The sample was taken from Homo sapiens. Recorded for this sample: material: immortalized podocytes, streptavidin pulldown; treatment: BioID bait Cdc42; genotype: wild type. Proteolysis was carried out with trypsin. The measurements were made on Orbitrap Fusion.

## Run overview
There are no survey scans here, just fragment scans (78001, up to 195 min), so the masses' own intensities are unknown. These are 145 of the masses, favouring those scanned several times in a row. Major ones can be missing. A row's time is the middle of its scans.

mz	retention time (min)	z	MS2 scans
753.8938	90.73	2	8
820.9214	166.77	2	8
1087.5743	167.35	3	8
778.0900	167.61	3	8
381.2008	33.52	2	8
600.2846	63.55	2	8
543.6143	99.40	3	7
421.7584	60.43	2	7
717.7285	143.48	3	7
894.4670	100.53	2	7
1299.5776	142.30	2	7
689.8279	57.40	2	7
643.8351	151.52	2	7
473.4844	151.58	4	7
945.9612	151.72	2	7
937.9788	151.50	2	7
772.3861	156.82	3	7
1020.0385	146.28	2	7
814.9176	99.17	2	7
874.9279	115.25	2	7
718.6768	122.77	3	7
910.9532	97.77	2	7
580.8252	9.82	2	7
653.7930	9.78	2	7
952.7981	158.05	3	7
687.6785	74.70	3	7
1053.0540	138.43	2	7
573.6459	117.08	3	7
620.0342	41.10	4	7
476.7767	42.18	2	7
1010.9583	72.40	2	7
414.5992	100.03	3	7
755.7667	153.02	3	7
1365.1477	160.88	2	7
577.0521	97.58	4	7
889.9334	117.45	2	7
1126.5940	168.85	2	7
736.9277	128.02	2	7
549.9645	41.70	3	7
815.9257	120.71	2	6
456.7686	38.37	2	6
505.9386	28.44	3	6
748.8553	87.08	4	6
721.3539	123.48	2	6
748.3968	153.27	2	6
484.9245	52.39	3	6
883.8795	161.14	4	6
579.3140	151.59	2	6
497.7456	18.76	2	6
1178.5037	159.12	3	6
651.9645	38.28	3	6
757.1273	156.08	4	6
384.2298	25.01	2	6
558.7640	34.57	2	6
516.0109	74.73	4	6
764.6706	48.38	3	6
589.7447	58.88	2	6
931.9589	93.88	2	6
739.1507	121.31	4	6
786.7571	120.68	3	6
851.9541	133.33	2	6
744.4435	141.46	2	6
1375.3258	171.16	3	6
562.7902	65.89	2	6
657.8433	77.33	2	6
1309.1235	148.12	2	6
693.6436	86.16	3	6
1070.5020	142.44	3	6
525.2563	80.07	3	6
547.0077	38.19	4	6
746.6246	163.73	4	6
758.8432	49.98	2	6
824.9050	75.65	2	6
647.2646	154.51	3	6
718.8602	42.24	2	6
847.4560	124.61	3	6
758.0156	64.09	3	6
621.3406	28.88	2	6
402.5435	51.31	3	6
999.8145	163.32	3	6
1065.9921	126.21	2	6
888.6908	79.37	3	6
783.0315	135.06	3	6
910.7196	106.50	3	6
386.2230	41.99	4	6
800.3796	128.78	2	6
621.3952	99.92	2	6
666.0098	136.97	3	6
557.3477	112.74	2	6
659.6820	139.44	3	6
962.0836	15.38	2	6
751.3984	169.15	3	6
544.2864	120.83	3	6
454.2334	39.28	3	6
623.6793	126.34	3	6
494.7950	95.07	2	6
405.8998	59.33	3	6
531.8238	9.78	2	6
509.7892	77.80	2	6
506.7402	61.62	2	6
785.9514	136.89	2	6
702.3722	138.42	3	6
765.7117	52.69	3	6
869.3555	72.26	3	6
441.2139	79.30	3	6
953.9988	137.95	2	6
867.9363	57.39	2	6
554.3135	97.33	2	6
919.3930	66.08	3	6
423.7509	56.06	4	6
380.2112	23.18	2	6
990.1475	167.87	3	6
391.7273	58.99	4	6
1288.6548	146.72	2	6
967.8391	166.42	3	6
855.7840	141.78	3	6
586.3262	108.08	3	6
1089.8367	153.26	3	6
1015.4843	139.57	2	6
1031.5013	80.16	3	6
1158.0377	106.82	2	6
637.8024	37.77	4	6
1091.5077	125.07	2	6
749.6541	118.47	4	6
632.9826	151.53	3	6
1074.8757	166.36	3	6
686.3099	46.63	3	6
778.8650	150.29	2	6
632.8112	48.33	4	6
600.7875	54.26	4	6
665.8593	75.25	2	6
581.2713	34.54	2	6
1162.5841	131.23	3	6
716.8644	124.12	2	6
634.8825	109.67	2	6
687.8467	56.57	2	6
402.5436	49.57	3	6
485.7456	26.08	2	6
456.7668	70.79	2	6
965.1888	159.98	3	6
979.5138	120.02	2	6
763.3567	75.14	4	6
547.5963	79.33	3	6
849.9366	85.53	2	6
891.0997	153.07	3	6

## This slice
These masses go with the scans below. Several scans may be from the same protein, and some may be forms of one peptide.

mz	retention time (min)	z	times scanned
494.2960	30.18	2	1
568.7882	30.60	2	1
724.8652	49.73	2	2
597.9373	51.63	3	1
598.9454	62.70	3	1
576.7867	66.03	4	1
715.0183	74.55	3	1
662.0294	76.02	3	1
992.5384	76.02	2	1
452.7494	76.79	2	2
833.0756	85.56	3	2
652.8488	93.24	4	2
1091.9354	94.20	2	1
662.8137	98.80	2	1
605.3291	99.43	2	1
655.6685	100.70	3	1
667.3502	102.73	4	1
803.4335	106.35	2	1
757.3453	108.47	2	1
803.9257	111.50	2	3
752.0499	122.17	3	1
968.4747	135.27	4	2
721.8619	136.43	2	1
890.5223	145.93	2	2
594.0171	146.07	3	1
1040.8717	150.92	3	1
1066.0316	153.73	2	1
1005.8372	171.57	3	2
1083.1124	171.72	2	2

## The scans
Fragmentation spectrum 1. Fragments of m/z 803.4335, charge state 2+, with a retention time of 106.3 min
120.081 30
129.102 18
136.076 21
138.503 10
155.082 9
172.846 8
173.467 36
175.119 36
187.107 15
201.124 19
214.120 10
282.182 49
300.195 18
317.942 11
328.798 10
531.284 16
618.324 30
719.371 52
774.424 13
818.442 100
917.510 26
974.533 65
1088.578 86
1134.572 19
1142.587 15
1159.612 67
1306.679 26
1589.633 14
Identified fragments: {"y7": 818.442, "y10": 1088.578, "y11": 1159.612, "y9": 974.533, "y6": 719.371, "b3-H2O": 282.182, "y1": 175.119, "immonium F": 120.081, "y5": 618.324, "y8": 917.510, "y12": 1306.679, "b2": 201.124, "b3": 300.195, "internal SV": 187.107, "y11-NH3": 1142.587}
Candidate sequences: {"LSVFANGVVTSIQDR": "very high, 99%"}
Source protein: ADP-ribosylation factor GTPase-activating protein 3 (ARFGAP3, Q9NP61)

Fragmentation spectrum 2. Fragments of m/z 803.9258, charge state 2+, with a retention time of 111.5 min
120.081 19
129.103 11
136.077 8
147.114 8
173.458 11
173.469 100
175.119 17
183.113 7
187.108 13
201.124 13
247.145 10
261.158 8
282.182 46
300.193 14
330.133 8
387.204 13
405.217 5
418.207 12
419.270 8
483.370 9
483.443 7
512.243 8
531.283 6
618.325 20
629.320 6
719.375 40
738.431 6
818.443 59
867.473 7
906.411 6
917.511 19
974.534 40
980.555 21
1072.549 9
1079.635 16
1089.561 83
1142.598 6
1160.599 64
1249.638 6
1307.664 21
Relative to scan 1, the neutral mass is about 0.98 Da heavier. The peaks in common include that scan's b2, b3, y1, y5, y6, y7, y8 and y9. Shifted by that mass: scan 1's y10 to 1089.561, y11 to 1160.599, y12 to 1307.664.
Identified fragments: {"y10": 1089.561, "y11": 1160.599, "y7": 818.443, "b3-H2O": 282.182, "y9": 974.534, "y6": 719.375, "y12": 1307.664, "y5": 618.325, "immonium F": 120.081, "y8": 917.511, "y1": 175.119, "b3": 300.193, "internal SV": 187.108, "b2": 201.124, "y3": 418.207, "internal VF": 247.145, "y10-NH3": 1072.549, "b2-H2O": 183.113, "y11-H2O": 1142.598, "internal SVFA": 405.217}
Candidate sequences: {"LSVFAN(deam)GVVTSIQDR": "very high, 99%"}
Source protein: ADP-ribosylation factor GTPase-activating protein 3 (ARFGAP3, Q9NP61)

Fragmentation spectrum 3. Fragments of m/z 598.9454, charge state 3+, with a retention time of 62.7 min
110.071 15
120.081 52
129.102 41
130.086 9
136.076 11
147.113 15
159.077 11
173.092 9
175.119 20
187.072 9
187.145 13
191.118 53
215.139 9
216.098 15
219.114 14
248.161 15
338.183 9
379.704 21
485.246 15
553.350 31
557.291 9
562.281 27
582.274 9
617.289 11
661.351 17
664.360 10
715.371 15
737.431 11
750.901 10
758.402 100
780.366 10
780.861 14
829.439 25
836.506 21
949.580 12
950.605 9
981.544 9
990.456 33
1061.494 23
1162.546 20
Identified fragments: {"y6": 758.402, "a2": 191.118, "immonium F": 120.081, "y8": 990.456, "y4": 562.281, "y7": 829.439, "y9": 1061.494, "y6^2+": 379.704, "y10": 1162.546, "y1": 175.119, "y5": 661.351, "internal NT": 216.098, "immonium H": 110.071, "b2": 219.114, "y14-NH3^2+ iso1": 780.861, "y11^2+": 617.289, "immonium Y": 136.076, "y14-NH3^2+": 780.366, "y2": 338.183, "internal TA": 173.092}
Candidate sequences: {"AFQNTATAC(cm)APVSHYR": "very high, 99%"}
Source protein: Phosphorylated adapter RNA export protein (PHAX, Q9H814)

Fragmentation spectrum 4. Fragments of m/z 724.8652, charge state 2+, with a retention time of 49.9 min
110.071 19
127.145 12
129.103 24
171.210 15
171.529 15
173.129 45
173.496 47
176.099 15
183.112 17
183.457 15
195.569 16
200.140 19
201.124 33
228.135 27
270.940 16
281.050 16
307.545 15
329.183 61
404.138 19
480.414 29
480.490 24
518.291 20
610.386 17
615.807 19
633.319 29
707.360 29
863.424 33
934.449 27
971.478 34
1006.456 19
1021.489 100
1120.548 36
Identified fragments: {"y10": 1021.489, "b3": 329.183, "a2": 173.129, "y11": 1120.548, "y8": 863.424, "b2": 201.124, "y6": 633.319, "y9": 934.449, "internal VQ": 228.135, "y1-H2O": 129.103, "y5": 518.291, "internal VQ-CO": 200.140, "y12-H2O^2+": 615.807, "b2-H2O": 183.112}
Candidate sequences: {"TVQVSATEDGNVTK": "very high, 99%"}
Source protein: Gasdermin-E (GSDME, O60443)

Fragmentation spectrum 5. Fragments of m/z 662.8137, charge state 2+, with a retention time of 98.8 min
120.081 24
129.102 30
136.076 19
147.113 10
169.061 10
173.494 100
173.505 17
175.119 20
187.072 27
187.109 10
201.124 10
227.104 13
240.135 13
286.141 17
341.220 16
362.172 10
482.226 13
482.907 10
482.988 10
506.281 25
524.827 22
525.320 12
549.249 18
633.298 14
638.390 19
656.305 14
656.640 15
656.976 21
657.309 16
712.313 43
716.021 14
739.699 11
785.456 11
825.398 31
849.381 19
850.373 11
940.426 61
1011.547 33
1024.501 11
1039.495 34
Identified fragments: {"y7": 940.426, "y5": 712.313, "y8": 1039.495, "y6": 825.398, "b2": 187.072, "y1": 175.119, "immonium Y": 136.076, "y4": 549.249, "b3": 286.141, "b5-H2O": 482.226, "b2-H2O": 169.061}
Candidate sequences: {"EGVVDIYNC(cm)VR": "very high, 99%"}
Source protein: Receptor-type tyrosine-protein phosphatase mu (PTPRM, P28827)

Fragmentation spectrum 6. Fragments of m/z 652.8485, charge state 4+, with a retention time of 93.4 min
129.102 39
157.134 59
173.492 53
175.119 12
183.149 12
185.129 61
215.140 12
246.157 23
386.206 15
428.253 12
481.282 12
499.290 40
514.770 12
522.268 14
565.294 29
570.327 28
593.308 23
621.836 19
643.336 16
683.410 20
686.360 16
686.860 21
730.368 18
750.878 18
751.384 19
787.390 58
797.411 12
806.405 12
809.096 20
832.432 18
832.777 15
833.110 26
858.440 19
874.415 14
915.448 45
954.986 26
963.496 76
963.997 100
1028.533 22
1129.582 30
Identified fragments: {"y17^2+ iso1": 963.997, "y17^2+": 963.496, "b2": 185.129, "a2": 157.134, "y7": 787.390, "y8": 915.448, "y10": 1129.582, "y10^2+": 565.294, "b6": 570.327, "y17-NH3^2+": 954.986, "y5": 593.308, "y2": 246.157, "y9": 1028.533, "y12^2+ iso1": 686.860, "b7": 683.410, "y13^2+ iso1": 751.384, "y11^2+": 621.836, "y6": 730.368, "y13^2+": 750.878, "y23^3+": 832.432, "y12^2+": 686.360, "internal AGEK": 386.206, "y4": 522.268, "y9^2+": 514.770, "y14-NH3^2+": 806.405, "y1": 175.119, "internal GEKI": 428.253, "internal IT": 215.140}
Candidate sequences: {"IAAGEKIPLSQEEITLQGHAFEAR": "very high, 99%"}
Source protein: Methylcrotonoyl-CoA carboxylase subunit alpha, mitochondrial (MCCC1, Q96RQ3)

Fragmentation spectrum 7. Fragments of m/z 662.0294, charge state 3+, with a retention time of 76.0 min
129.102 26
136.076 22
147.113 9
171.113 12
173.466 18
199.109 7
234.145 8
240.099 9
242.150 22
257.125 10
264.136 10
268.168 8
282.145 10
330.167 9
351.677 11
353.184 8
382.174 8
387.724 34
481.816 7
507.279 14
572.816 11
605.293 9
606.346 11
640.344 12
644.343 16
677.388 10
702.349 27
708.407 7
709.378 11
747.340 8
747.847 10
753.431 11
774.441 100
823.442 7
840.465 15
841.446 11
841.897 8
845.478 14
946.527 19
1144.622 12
Identified fragments: {"y8": 774.441, "y8^2+": 387.724, "y1-H2O": 129.102, "b2": 242.150, "y10": 946.527, "b8": 840.465, "y5": 507.279, "y9": 845.478, "internal AV": 171.113, "b6": 640.344, "y12": 1144.622, "y12^2+": 572.816, "b7": 753.431, "y6": 606.346, "internal QQ": 257.125, "y7": 677.388, "y1": 147.113, "y2": 234.145, "b3-NH3": 353.184, "internal PAV": 268.168, "b8-NH3": 823.442, "internal PT": 199.109}
Candidate sequences: {"LQQQAALSPTTAPAVSSVSK": "very high, 99%"}
Source protein: Transcriptional repressor p66-beta (GATAD2B, Q8WXI9)

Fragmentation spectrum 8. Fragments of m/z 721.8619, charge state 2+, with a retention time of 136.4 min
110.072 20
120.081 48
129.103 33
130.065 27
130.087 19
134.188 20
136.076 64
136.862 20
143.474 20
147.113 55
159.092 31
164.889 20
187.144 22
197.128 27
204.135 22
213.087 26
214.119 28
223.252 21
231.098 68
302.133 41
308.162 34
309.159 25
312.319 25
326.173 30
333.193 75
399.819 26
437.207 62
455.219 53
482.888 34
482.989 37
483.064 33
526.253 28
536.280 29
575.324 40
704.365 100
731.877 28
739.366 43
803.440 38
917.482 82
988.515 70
Identified fragments: {"y5": 704.365, "y7": 917.482, "y2": 333.193, "y8": 988.515, "internal TE": 231.098, "b4-H2O": 437.207, "y1": 147.113, "b4": 455.219, "b7": 739.366, "internal TEA": 302.133, "y4": 575.324, "y6": 803.440, "b3-H2O": 308.162, "y1-H2O": 129.103, "immonium W": 159.092, "b3": 326.173, "internal NV": 214.119, "b5": 526.253, "a2": 197.128, "internal TE-H2O": 213.087, "y1-NH3": 130.087}
Candidate sequences: {"(pyro)-QLTEANVEEIWK": "very high, 99%"}
Source protein: DEP domain-containing protein 1B (DEPDC1B, Q8WUY9)

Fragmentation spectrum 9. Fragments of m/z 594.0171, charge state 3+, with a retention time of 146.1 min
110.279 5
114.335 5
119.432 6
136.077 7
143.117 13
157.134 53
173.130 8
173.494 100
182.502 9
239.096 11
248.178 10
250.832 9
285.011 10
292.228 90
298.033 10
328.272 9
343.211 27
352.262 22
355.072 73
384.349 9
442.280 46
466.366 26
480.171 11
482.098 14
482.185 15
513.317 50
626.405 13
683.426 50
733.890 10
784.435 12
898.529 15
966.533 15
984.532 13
Identified fragments: {"y7": 683.426, "y5": 513.317, "y4": 442.280, "y3": 343.211, "b9-H2O": 966.533, "y6": 626.405, "b9": 984.532, "b7": 784.435, "immonium Y": 136.077}
Candidate sequences: {"LPIPEYALSLGLAVAPR": "high, 90%"}
Source protein: Probable ATP-dependent RNA helicase DDX10 (DDX10, Q13206)

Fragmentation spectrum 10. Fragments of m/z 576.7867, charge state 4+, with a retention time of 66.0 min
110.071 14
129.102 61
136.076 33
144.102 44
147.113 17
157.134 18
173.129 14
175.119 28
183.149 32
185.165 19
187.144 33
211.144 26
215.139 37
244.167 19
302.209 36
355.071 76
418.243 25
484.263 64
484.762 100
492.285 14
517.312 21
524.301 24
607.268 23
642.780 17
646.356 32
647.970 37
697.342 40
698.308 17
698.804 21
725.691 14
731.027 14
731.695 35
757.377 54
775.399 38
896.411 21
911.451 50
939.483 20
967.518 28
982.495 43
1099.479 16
Identified fragments: {"y6-H2O": 757.377, "y17^3+": 697.342, "y6": 775.399, "b2": 215.139, "immonium Y": 136.076, "a2": 187.144, "y5": 646.356, "y1": 175.119, "y3": 418.243, "y9^2+": 607.268, "y11-NH3^2+ iso1": 698.804, "y4": 517.312, "y14^2+": 896.411, "a3": 244.167, "y10^2+": 642.780, "y11-NH3^2+": 698.308, "y8": 1099.479, "y18^3+": 731.027, "immonium H": 110.071}
Candidate sequences: {"LTGIKHELQANC(cm)YEEVKDR": "very high, 99%"}
Source protein: Cofilin-1 (CFL1, P23528)

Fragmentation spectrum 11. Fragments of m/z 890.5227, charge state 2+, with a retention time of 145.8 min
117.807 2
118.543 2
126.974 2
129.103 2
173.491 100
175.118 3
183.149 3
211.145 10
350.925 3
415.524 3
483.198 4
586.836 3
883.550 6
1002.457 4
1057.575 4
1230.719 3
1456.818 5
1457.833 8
Identified fragments: {"b2": 211.145, "y14 iso1": 1457.833, "y9": 883.550, "y14": 1456.818, "y12": 1230.719, "y1": 175.118, "a2": 183.149}
Candidate sequences: {"LPIPEYALSLGLAVAPR": "high, 90%"}
Source protein: Probable ATP-dependent RNA helicase DDX10 (DDX10, Q13206)

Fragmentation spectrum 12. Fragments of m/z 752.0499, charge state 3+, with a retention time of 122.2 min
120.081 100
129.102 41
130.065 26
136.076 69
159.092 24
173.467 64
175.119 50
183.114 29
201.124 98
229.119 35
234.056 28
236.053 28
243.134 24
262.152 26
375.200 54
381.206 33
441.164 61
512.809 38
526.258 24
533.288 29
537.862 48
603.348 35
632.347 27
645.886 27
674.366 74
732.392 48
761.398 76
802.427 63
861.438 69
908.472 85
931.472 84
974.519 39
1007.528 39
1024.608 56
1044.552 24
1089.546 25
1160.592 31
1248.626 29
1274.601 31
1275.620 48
Identified fragments: {"immonium F": 120.081, "b8": 908.472, "b7": 761.398, "y7": 861.438, "y1": 175.119, "y6": 732.392, "y8": 974.519, "b9": 1007.528, "y5": 603.348, "b7^2+": 381.206, "y10": 1160.592, "b5": 533.288, "b6": 632.347, "y2": 262.152, "y9": 1089.546}
Candidate sequences: {"HGPIQVEFVSADLEEDIISR": "very high, 99%"}
Source protein: Receptor-type tyrosine-protein phosphatase mu (PTPRM, P28827)

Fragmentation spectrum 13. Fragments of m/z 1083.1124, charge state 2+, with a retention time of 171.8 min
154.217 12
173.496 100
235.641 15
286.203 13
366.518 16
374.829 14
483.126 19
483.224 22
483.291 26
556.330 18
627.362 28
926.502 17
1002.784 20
Identified fragments: {"y6": 627.362, "y5": 556.330, "y9": 926.502}
Candidate sequences: {"SISTSLPVLDLIDAIAPNAVR": "low, 60%", "none of these": "low, 40%"}
Source protein: Plastin-1 (PLS1, Q14651), if the peptide is right

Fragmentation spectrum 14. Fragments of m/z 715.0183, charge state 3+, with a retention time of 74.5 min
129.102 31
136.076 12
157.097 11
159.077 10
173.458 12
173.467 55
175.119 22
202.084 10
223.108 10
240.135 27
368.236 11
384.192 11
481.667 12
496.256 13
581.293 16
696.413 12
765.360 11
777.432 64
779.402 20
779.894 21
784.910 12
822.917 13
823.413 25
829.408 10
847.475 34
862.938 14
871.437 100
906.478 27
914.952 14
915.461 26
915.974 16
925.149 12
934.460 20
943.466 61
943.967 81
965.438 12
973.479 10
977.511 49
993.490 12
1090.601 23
Identified fragments: {"y17^2+": 871.437, "y19^2+ iso1": 943.967, "y7": 777.432, "y19^2+": 943.466, "y9": 977.511, "internal VG-CO": 129.102, "y8": 906.478, "b3-H2O": 240.135, "y18^2+ iso1": 915.461, "y16^2+ iso1": 823.413, "y10": 1090.601, "y1": 175.119, "y15^2+": 779.402, "y19-H2O^2+": 934.460, "y18^2+": 914.952, "y4": 496.256, "y16^2+": 822.917, "immonium Y": 136.076, "internal VG": 157.097, "b5-H2O": 384.192, "b2": 159.077}
Candidate sequences: {"ASVGSPSSGEGHLAEPALSAYR": "very high, 99%"}
Source protein: Signal-induced proliferation-associated 1-like protein 3 (SIPA1L3, O60292)

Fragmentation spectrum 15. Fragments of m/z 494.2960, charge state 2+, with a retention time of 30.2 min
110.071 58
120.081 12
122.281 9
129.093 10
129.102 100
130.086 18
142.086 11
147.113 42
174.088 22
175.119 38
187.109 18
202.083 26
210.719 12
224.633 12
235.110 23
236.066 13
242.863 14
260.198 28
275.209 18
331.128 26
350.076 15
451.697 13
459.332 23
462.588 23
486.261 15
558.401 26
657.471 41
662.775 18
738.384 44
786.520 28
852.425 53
Identified fragments: {"y1-H2O": 129.102, "y1": 147.113, "y6": 657.471, "y7": 786.520, "y5": 558.401, "b2": 202.083, "b3": 331.128, "y4": 459.332, "a2": 174.088, "y1-NH3": 130.086, "y2": 275.209}
Candidate sequences: {"NSEVVAIKK": "very high, 99%"}
Source protein: Isoform 2 of Serine/threonine-protein kinase TAO2 (TAOK2, Q9UL54-2) (or a close relative)

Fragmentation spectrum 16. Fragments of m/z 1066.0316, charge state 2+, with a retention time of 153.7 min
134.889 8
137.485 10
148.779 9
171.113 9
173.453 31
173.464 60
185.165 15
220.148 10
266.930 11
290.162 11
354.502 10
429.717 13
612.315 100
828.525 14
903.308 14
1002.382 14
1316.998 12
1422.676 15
Identified fragments: {"y5": 612.315, "b2": 171.113}
Candidate sequences: {"VAVEAFQIC(cm)C(cm)LLLPPENR": "low, 60%", "none of these": "low, 40%"}
Source protein: DEP domain-containing protein 1B (DEPDC1B, Q8WUY9), if the peptide is right

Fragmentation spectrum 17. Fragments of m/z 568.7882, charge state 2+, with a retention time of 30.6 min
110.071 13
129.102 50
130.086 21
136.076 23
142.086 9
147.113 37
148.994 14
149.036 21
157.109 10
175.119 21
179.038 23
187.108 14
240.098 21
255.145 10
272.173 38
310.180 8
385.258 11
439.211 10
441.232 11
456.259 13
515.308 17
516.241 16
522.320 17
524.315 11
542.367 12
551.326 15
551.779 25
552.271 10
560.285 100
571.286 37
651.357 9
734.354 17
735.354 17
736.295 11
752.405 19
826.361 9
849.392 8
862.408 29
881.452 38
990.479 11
Identified fragments: {"precursor-NH3^2+": 560.285, "y1-H2O": 129.102, "y1": 147.113, "b5": 571.286, "b7": 862.408, "immonium Y": 136.076, "y1-NH3": 130.086, "b6": 734.354, "b4": 456.259, "b8": 990.479, "y7-H2O": 849.392}
Candidate sequences: {"RLADDYQQK": "very high, 99%"}
Source protein: MAP7 domain-containing protein 3 (MAP7D3, Q8IWC1)

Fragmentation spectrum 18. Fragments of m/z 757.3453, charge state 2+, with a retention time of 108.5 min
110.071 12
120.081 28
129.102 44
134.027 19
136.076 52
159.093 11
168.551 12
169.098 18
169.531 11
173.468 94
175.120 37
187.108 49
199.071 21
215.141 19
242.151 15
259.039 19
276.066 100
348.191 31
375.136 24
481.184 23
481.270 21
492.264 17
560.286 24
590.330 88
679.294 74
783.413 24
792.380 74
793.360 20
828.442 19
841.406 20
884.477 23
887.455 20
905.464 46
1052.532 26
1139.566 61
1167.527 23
Identified fragments: {"b2": 276.066, "y8": 792.380, "y7": 679.294, "y11": 1139.566, "y2-NH3": 187.108, "y9": 905.464, "y1-H2O": 129.102, "y4": 348.191, "immonium F": 120.081, "y10": 1052.532, "b3": 375.136, "y9-H2O": 887.455, "b2-NH3": 259.039, "a1": 134.027}
Candidate sequences: {"C(cm)NVSFLLSEDGSGK": "very high, 99%"}
Source protein: Hexokinase-1 (HK1, P19367)

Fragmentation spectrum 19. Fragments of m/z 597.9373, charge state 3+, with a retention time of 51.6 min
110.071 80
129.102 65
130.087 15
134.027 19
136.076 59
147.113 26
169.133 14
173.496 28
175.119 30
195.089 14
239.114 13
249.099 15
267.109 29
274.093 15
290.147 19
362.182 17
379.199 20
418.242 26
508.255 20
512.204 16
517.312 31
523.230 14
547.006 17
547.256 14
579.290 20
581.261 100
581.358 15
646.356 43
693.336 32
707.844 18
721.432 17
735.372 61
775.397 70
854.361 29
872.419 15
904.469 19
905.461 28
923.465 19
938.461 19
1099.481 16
Against scan 10, the neutral mass is about 512.33 Da lighter. Recurring here: that scan's y1, y3, y4, y5, y6 and y8.
Identified fragments: {"immonium H": 110.071, "y6": 775.397, "immonium Y": 136.076, "y5": 646.356, "b6": 693.336, "y4": 517.312, "y1": 175.119, "b2": 267.109, "b7": 854.361, "y3": 418.242, "b4": 508.255, "y6-H2O^2+": 379.199, "b5": 579.290, "y2": 290.147, "y7": 938.461, "b3-H2O": 362.182, "y8": 1099.481, "b2-H2O": 249.099, "a2": 239.114}
Candidate sequences: {"HELQANC(cm)YEEVKDR": "very high, 99%"}
Source protein: Cofilin-1 (CFL1, P23528)

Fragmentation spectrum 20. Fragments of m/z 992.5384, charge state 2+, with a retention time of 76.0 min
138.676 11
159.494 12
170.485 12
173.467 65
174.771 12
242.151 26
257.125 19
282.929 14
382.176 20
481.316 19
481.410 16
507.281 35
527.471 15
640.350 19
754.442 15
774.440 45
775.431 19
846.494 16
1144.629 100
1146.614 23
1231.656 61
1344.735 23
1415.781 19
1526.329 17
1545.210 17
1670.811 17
The same neutral mass as scan 7, in a different charge state and at about the same time. Shared peaks include that scan's b2, b6, y5, y8 and y12.
Identified fragments: {"y12": 1144.629, "y13": 1231.656, "y8": 774.440, "y5": 507.281, "b2": 242.151, "y14": 1344.735, "b6": 640.350, "internal QQ": 257.125, "y15": 1415.781}
Candidate sequences: {"LQQQAALSPTTAPAVSSVSK": "high, 90%"}
Source protein: Transcriptional repressor p66-beta (GATAD2B, Q8WXI9)

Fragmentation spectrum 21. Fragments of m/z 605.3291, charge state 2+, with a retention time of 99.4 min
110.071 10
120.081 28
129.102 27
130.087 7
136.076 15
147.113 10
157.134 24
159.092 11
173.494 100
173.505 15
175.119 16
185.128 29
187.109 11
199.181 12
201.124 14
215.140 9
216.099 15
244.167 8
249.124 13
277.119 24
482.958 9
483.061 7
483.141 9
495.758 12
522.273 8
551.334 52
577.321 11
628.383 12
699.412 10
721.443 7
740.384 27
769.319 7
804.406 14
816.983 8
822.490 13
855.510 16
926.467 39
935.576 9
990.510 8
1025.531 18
Identified fragments: {"y7": 926.467, "b2": 185.128, "y6": 740.384, "y1-H2O": 129.102, "a2": 157.134, "y8": 1025.531, "immonium Y": 136.076, "y5": 577.321, "immonium W": 159.092, "y1": 147.113, "y1-NH3": 130.087}
Candidate sequences: {"ALVWYESTLK": "very high, 99%"}
Source protein: Tetratricopeptide repeat protein 17 (TTC17, Q96AE7)

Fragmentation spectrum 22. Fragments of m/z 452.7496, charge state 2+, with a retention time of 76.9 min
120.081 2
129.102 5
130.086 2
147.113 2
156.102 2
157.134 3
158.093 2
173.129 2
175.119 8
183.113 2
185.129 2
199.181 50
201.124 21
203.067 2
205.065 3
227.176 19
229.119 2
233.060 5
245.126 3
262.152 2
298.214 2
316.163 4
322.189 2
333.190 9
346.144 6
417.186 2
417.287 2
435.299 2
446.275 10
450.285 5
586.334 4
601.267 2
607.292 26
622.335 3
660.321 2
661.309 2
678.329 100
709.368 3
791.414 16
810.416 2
Identified fragments: {"y6": 678.329, "a2": 199.181, "y5": 607.292, "b2": 227.176, "y7": 791.414, "y4": 446.275, "y3": 333.190, "y1": 175.119, "internal LAC(cm)": 346.144, "internal AC(cm)": 233.060, "y3-NH3": 316.163, "internal AC(cm)-CO": 205.065, "y2-NH3": 245.126, "internal LA-CO": 157.134, "y2": 262.152, "internal LA": 185.129, "y6-H2O": 660.321, "y1-NH3": 158.093, "b3": 298.214}
Candidate sequences: {"LLAC(cm)IASR": "high, 90%"}

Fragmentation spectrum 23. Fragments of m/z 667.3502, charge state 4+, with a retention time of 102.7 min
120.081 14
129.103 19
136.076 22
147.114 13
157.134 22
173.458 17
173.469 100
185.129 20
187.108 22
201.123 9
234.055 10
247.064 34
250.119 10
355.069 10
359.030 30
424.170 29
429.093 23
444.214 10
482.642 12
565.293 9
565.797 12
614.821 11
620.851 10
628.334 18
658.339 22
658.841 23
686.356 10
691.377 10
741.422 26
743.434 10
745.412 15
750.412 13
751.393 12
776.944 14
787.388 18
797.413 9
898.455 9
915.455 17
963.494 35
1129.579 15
Identified fragments: {"y17^2+": 963.494, "b7": 741.422, "a2": 157.134, "b2": 185.129, "b6": 628.334, "y7": 787.388, "y8": 915.455, "y10": 1129.579, "immonium F": 120.081, "y10^2+ iso1": 565.797, "y12^2+": 686.356, "internal AGEK(cm)": 444.214, "y10^2+": 565.293}
Candidate sequences: {"IAAGEK(cm)IPLSQEEITLQGHAFEAR": "very low, 35%", "none of these": "moderate, 65%"}
Source protein: Methylcrotonoyl-CoA carboxylase subunit alpha, mitochondrial (MCCC1, Q96RQ3), if the peptide is right

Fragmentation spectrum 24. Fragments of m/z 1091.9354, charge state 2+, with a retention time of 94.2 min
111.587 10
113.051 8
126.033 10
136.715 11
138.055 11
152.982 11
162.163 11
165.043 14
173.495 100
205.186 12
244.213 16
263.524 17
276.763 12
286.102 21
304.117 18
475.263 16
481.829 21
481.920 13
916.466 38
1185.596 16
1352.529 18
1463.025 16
Identified fragments: {"y8": 916.466, "b3-H2O": 286.102, "b3": 304.117, "y4": 475.263}
Candidate sequences: {"SSEVC(cm)ADC(cm)SGPDPSWASVNR": "low, 60%", "none of these": "low, 40%"}
Source protein: ARF GTPase-activating protein GIT2 (GIT2, Q14161), if the peptide is right

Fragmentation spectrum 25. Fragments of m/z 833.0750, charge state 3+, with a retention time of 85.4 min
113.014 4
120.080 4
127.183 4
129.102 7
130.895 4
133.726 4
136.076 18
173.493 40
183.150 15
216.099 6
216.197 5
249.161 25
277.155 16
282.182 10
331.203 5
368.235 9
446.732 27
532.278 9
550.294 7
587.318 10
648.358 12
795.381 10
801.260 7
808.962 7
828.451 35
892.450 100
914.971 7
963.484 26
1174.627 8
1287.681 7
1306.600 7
Identified fragments: {"y8": 892.450, "y8-CH4SO": 828.451, "y8^2+": 446.732, "y9": 963.484, "a2": 249.161, "immonium Y": 136.076, "b2": 277.155, "y6": 648.358, "y11^2+": 587.318, "y7": 795.381, "internal PLA": 282.182, "b5-H2O": 532.278, "y13": 1287.681, "y1-H2O": 129.102, "b5": 550.294, "b13-H2O": 1306.600, "internal SQ": 216.099}
Candidate sequences: {"YLSSVSSQETQGGPLAPM(ox)TGTIEK": "high, 90%"}
Source protein: Methylcrotonoyl-CoA carboxylase subunit alpha, mitochondrial (MCCC1, Q96RQ3)

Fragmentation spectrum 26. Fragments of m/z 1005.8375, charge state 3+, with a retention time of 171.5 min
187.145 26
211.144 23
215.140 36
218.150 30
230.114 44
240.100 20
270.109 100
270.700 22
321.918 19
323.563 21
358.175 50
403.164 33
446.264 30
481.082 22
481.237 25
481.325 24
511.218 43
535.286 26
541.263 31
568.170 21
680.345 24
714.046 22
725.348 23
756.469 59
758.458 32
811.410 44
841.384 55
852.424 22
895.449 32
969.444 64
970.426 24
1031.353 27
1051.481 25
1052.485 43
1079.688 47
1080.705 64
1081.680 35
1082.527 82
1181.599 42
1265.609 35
Identified fragments: {"internal PGD": 270.109, "y9": 1082.527, "y8": 969.444, "y7": 841.384, "internal TQQ": 358.175, "internal PGDPGS": 511.218, "y10": 1181.599, "b2": 215.140, "b13": 1265.609, "internal PTDVQ": 541.263, "y2": 218.150, "y4": 446.264, "a2": 187.145, "b8": 725.348}
Candidate sequences: {"TLPGDPGSPTDVQLVTQQVIQC(cm)AYDIAK": "high, 90%"}
Source protein: ARF GTPase-activating protein GIT2 (GIT2, Q14161)

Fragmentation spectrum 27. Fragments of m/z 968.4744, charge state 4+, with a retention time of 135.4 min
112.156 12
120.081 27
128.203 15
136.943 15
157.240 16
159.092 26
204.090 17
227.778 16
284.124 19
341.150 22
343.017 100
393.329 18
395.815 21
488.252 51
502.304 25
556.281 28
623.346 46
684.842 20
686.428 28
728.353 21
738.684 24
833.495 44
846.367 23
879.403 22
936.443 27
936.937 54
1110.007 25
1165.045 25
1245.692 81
Identified fragments: no ion series assigned
Candidate sequences: unknown

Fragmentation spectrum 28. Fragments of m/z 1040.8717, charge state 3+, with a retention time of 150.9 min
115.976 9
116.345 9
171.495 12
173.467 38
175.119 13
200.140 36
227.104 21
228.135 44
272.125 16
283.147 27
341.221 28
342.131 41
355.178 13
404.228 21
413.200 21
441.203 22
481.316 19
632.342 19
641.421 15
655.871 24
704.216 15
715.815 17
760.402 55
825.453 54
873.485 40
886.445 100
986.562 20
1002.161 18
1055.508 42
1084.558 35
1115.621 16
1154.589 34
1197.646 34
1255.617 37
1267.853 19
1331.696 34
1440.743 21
Identified fragments: {"y7": 825.453, "b2": 228.135, "y9": 1055.508, "y11": 1255.617, "a2": 200.140, "b9": 1084.558, "b10": 1197.646, "y10": 1154.589, "b3": 341.221, "b11^2+": 655.871, "y7-H2O^2+": 404.228, "internal VGD": 272.125}
Candidate sequences: {"NIILEEGK(cm)EILVGDVGQTVDDPYATFVK": "very low, 35%", "none of these": "moderate, 65%"}
Source protein: Cofilin-1 (CFL1, P23528), if the peptide is right

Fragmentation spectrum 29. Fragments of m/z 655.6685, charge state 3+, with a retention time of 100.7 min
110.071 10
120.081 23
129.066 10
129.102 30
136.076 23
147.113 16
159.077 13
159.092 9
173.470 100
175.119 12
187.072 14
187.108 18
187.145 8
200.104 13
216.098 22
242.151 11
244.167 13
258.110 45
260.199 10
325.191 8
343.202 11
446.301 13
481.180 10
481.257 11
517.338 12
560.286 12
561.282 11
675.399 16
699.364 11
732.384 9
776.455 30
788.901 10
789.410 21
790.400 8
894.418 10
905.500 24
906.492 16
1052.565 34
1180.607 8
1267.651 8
Identified fragments: {"b3": 258.110, "y9": 1052.565, "y1-H2O": 129.102, "y7": 776.455, "y8": 905.500, "immonium F": 120.081, "internal GAS": 216.098, "y6": 675.399, "y1": 147.113, "b2": 187.072, "internal AGA": 200.104, "y3": 446.301, "a2": 159.077, "y4": 517.338, "y15-H2O^2+": 788.901, "y2": 260.199, "y10": 1180.607, "y11": 1267.651}
Candidate sequences: {"ADALQAGASQFETSAAK(cm)LK": "moderate, 75%", "none of these": "very low, 25%"}
Source protein: Vesicle-associated membrane protein 3 (VAMP3, Q15836) (or a close relative), if the peptide is right

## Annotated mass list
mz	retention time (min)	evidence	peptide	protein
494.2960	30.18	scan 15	NSEVVAIKK	TAOK2 (or a close relative)
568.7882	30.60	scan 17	RLADDYQQK	MAP7D3
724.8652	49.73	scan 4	TVQVSATEDGNVTK	GSDME
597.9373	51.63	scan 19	HELQANC(cm)YEEVKDR	CFL1
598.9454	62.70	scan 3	AFQNTATAC(cm)APVSHYR	PHAX
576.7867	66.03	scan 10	LTGIKHELQANC(cm)YEEVKDR	CFL1
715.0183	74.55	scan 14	ASVGSPSSGEGHLAEPALSAYR	SIPA1L3
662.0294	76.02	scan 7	LQQQAALSPTTAPAVSSVSK	GATAD2B
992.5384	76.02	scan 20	LQQQAALSPTTAPAVSSVSK	GATAD2B
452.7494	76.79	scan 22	LLAC(cm)IASR	-
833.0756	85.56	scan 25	YLSSVSSQETQGGPLAPM(ox)TGTIEK	MCCC1
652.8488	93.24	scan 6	IAAGEKIPLSQEEITLQGHAFEAR	MCCC1
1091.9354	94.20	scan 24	SSEVC(cm)ADC(cm)SGPDPSWASVNR (uncertain)	GIT2, if the peptide is right
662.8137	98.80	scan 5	EGVVDIYNC(cm)VR	PTPRM
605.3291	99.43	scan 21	ALVWYESTLK	TTC17
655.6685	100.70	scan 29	ADALQAGASQFETSAAK(cm)LK (uncertain)	VAMP3 (or a close relative), if the peptide is right
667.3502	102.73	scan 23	IAAGEK(cm)IPLSQEEITLQGHAFEAR (only a guess)	MCCC1, if the peptide is right
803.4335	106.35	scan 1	LSVFANGVVTSIQDR	ARFGAP3
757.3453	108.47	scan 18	C(cm)NVSFLLSEDGSGK	HK1
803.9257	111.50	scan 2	LSVFAN(deam)GVVTSIQDR	ARFGAP3
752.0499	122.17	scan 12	HGPIQVEFVSADLEEDIISR	PTPRM
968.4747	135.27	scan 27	unknown	-
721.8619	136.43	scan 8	(pyro)-QLTEANVEEIWK	DEPDC1B
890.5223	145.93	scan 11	LPIPEYALSLGLAVAPR	DDX10
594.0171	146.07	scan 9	LPIPEYALSLGLAVAPR	DDX10
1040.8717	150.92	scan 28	NIILEEGK(cm)EILVGDVGQTVDDPYATFVK (only a guess)	CFL1, if the peptide is right
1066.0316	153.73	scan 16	VAVEAFQIC(cm)C(cm)LLLPPENR (uncertain)	DEPDC1B, if the peptide is right
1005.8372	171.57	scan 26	TLPGDPGSPTDVQLVTQQVIQC(cm)AYDIAK	GIT2
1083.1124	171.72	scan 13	SISTSLPVLDLIDAIAPNAVR (uncertain)	PLS1, if the peptide is right

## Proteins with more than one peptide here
- Scans 5 and 12: 2 peptides of Receptor-type tyrosine-protein phosphatase mu (PTPRM, P28827). These scans cover residues 1118-1128 and 1307-1326 of its 1452 residues.
- Scans 6 and 25: 2 peptides of Methylcrotonoyl-CoA carboxylase subunit alpha, mitochondrial (MCCC1, Q96RQ3). These scans cover residues 362-385 and 636-659 of its 725 residues. Scan 23 may belong here too.
- Scans 10 and 19: 2 peptides of Cofilin-1 (CFL1, P23528). These scans cover residues 128-146 of its 166 residues. Scan 28 may belong here too.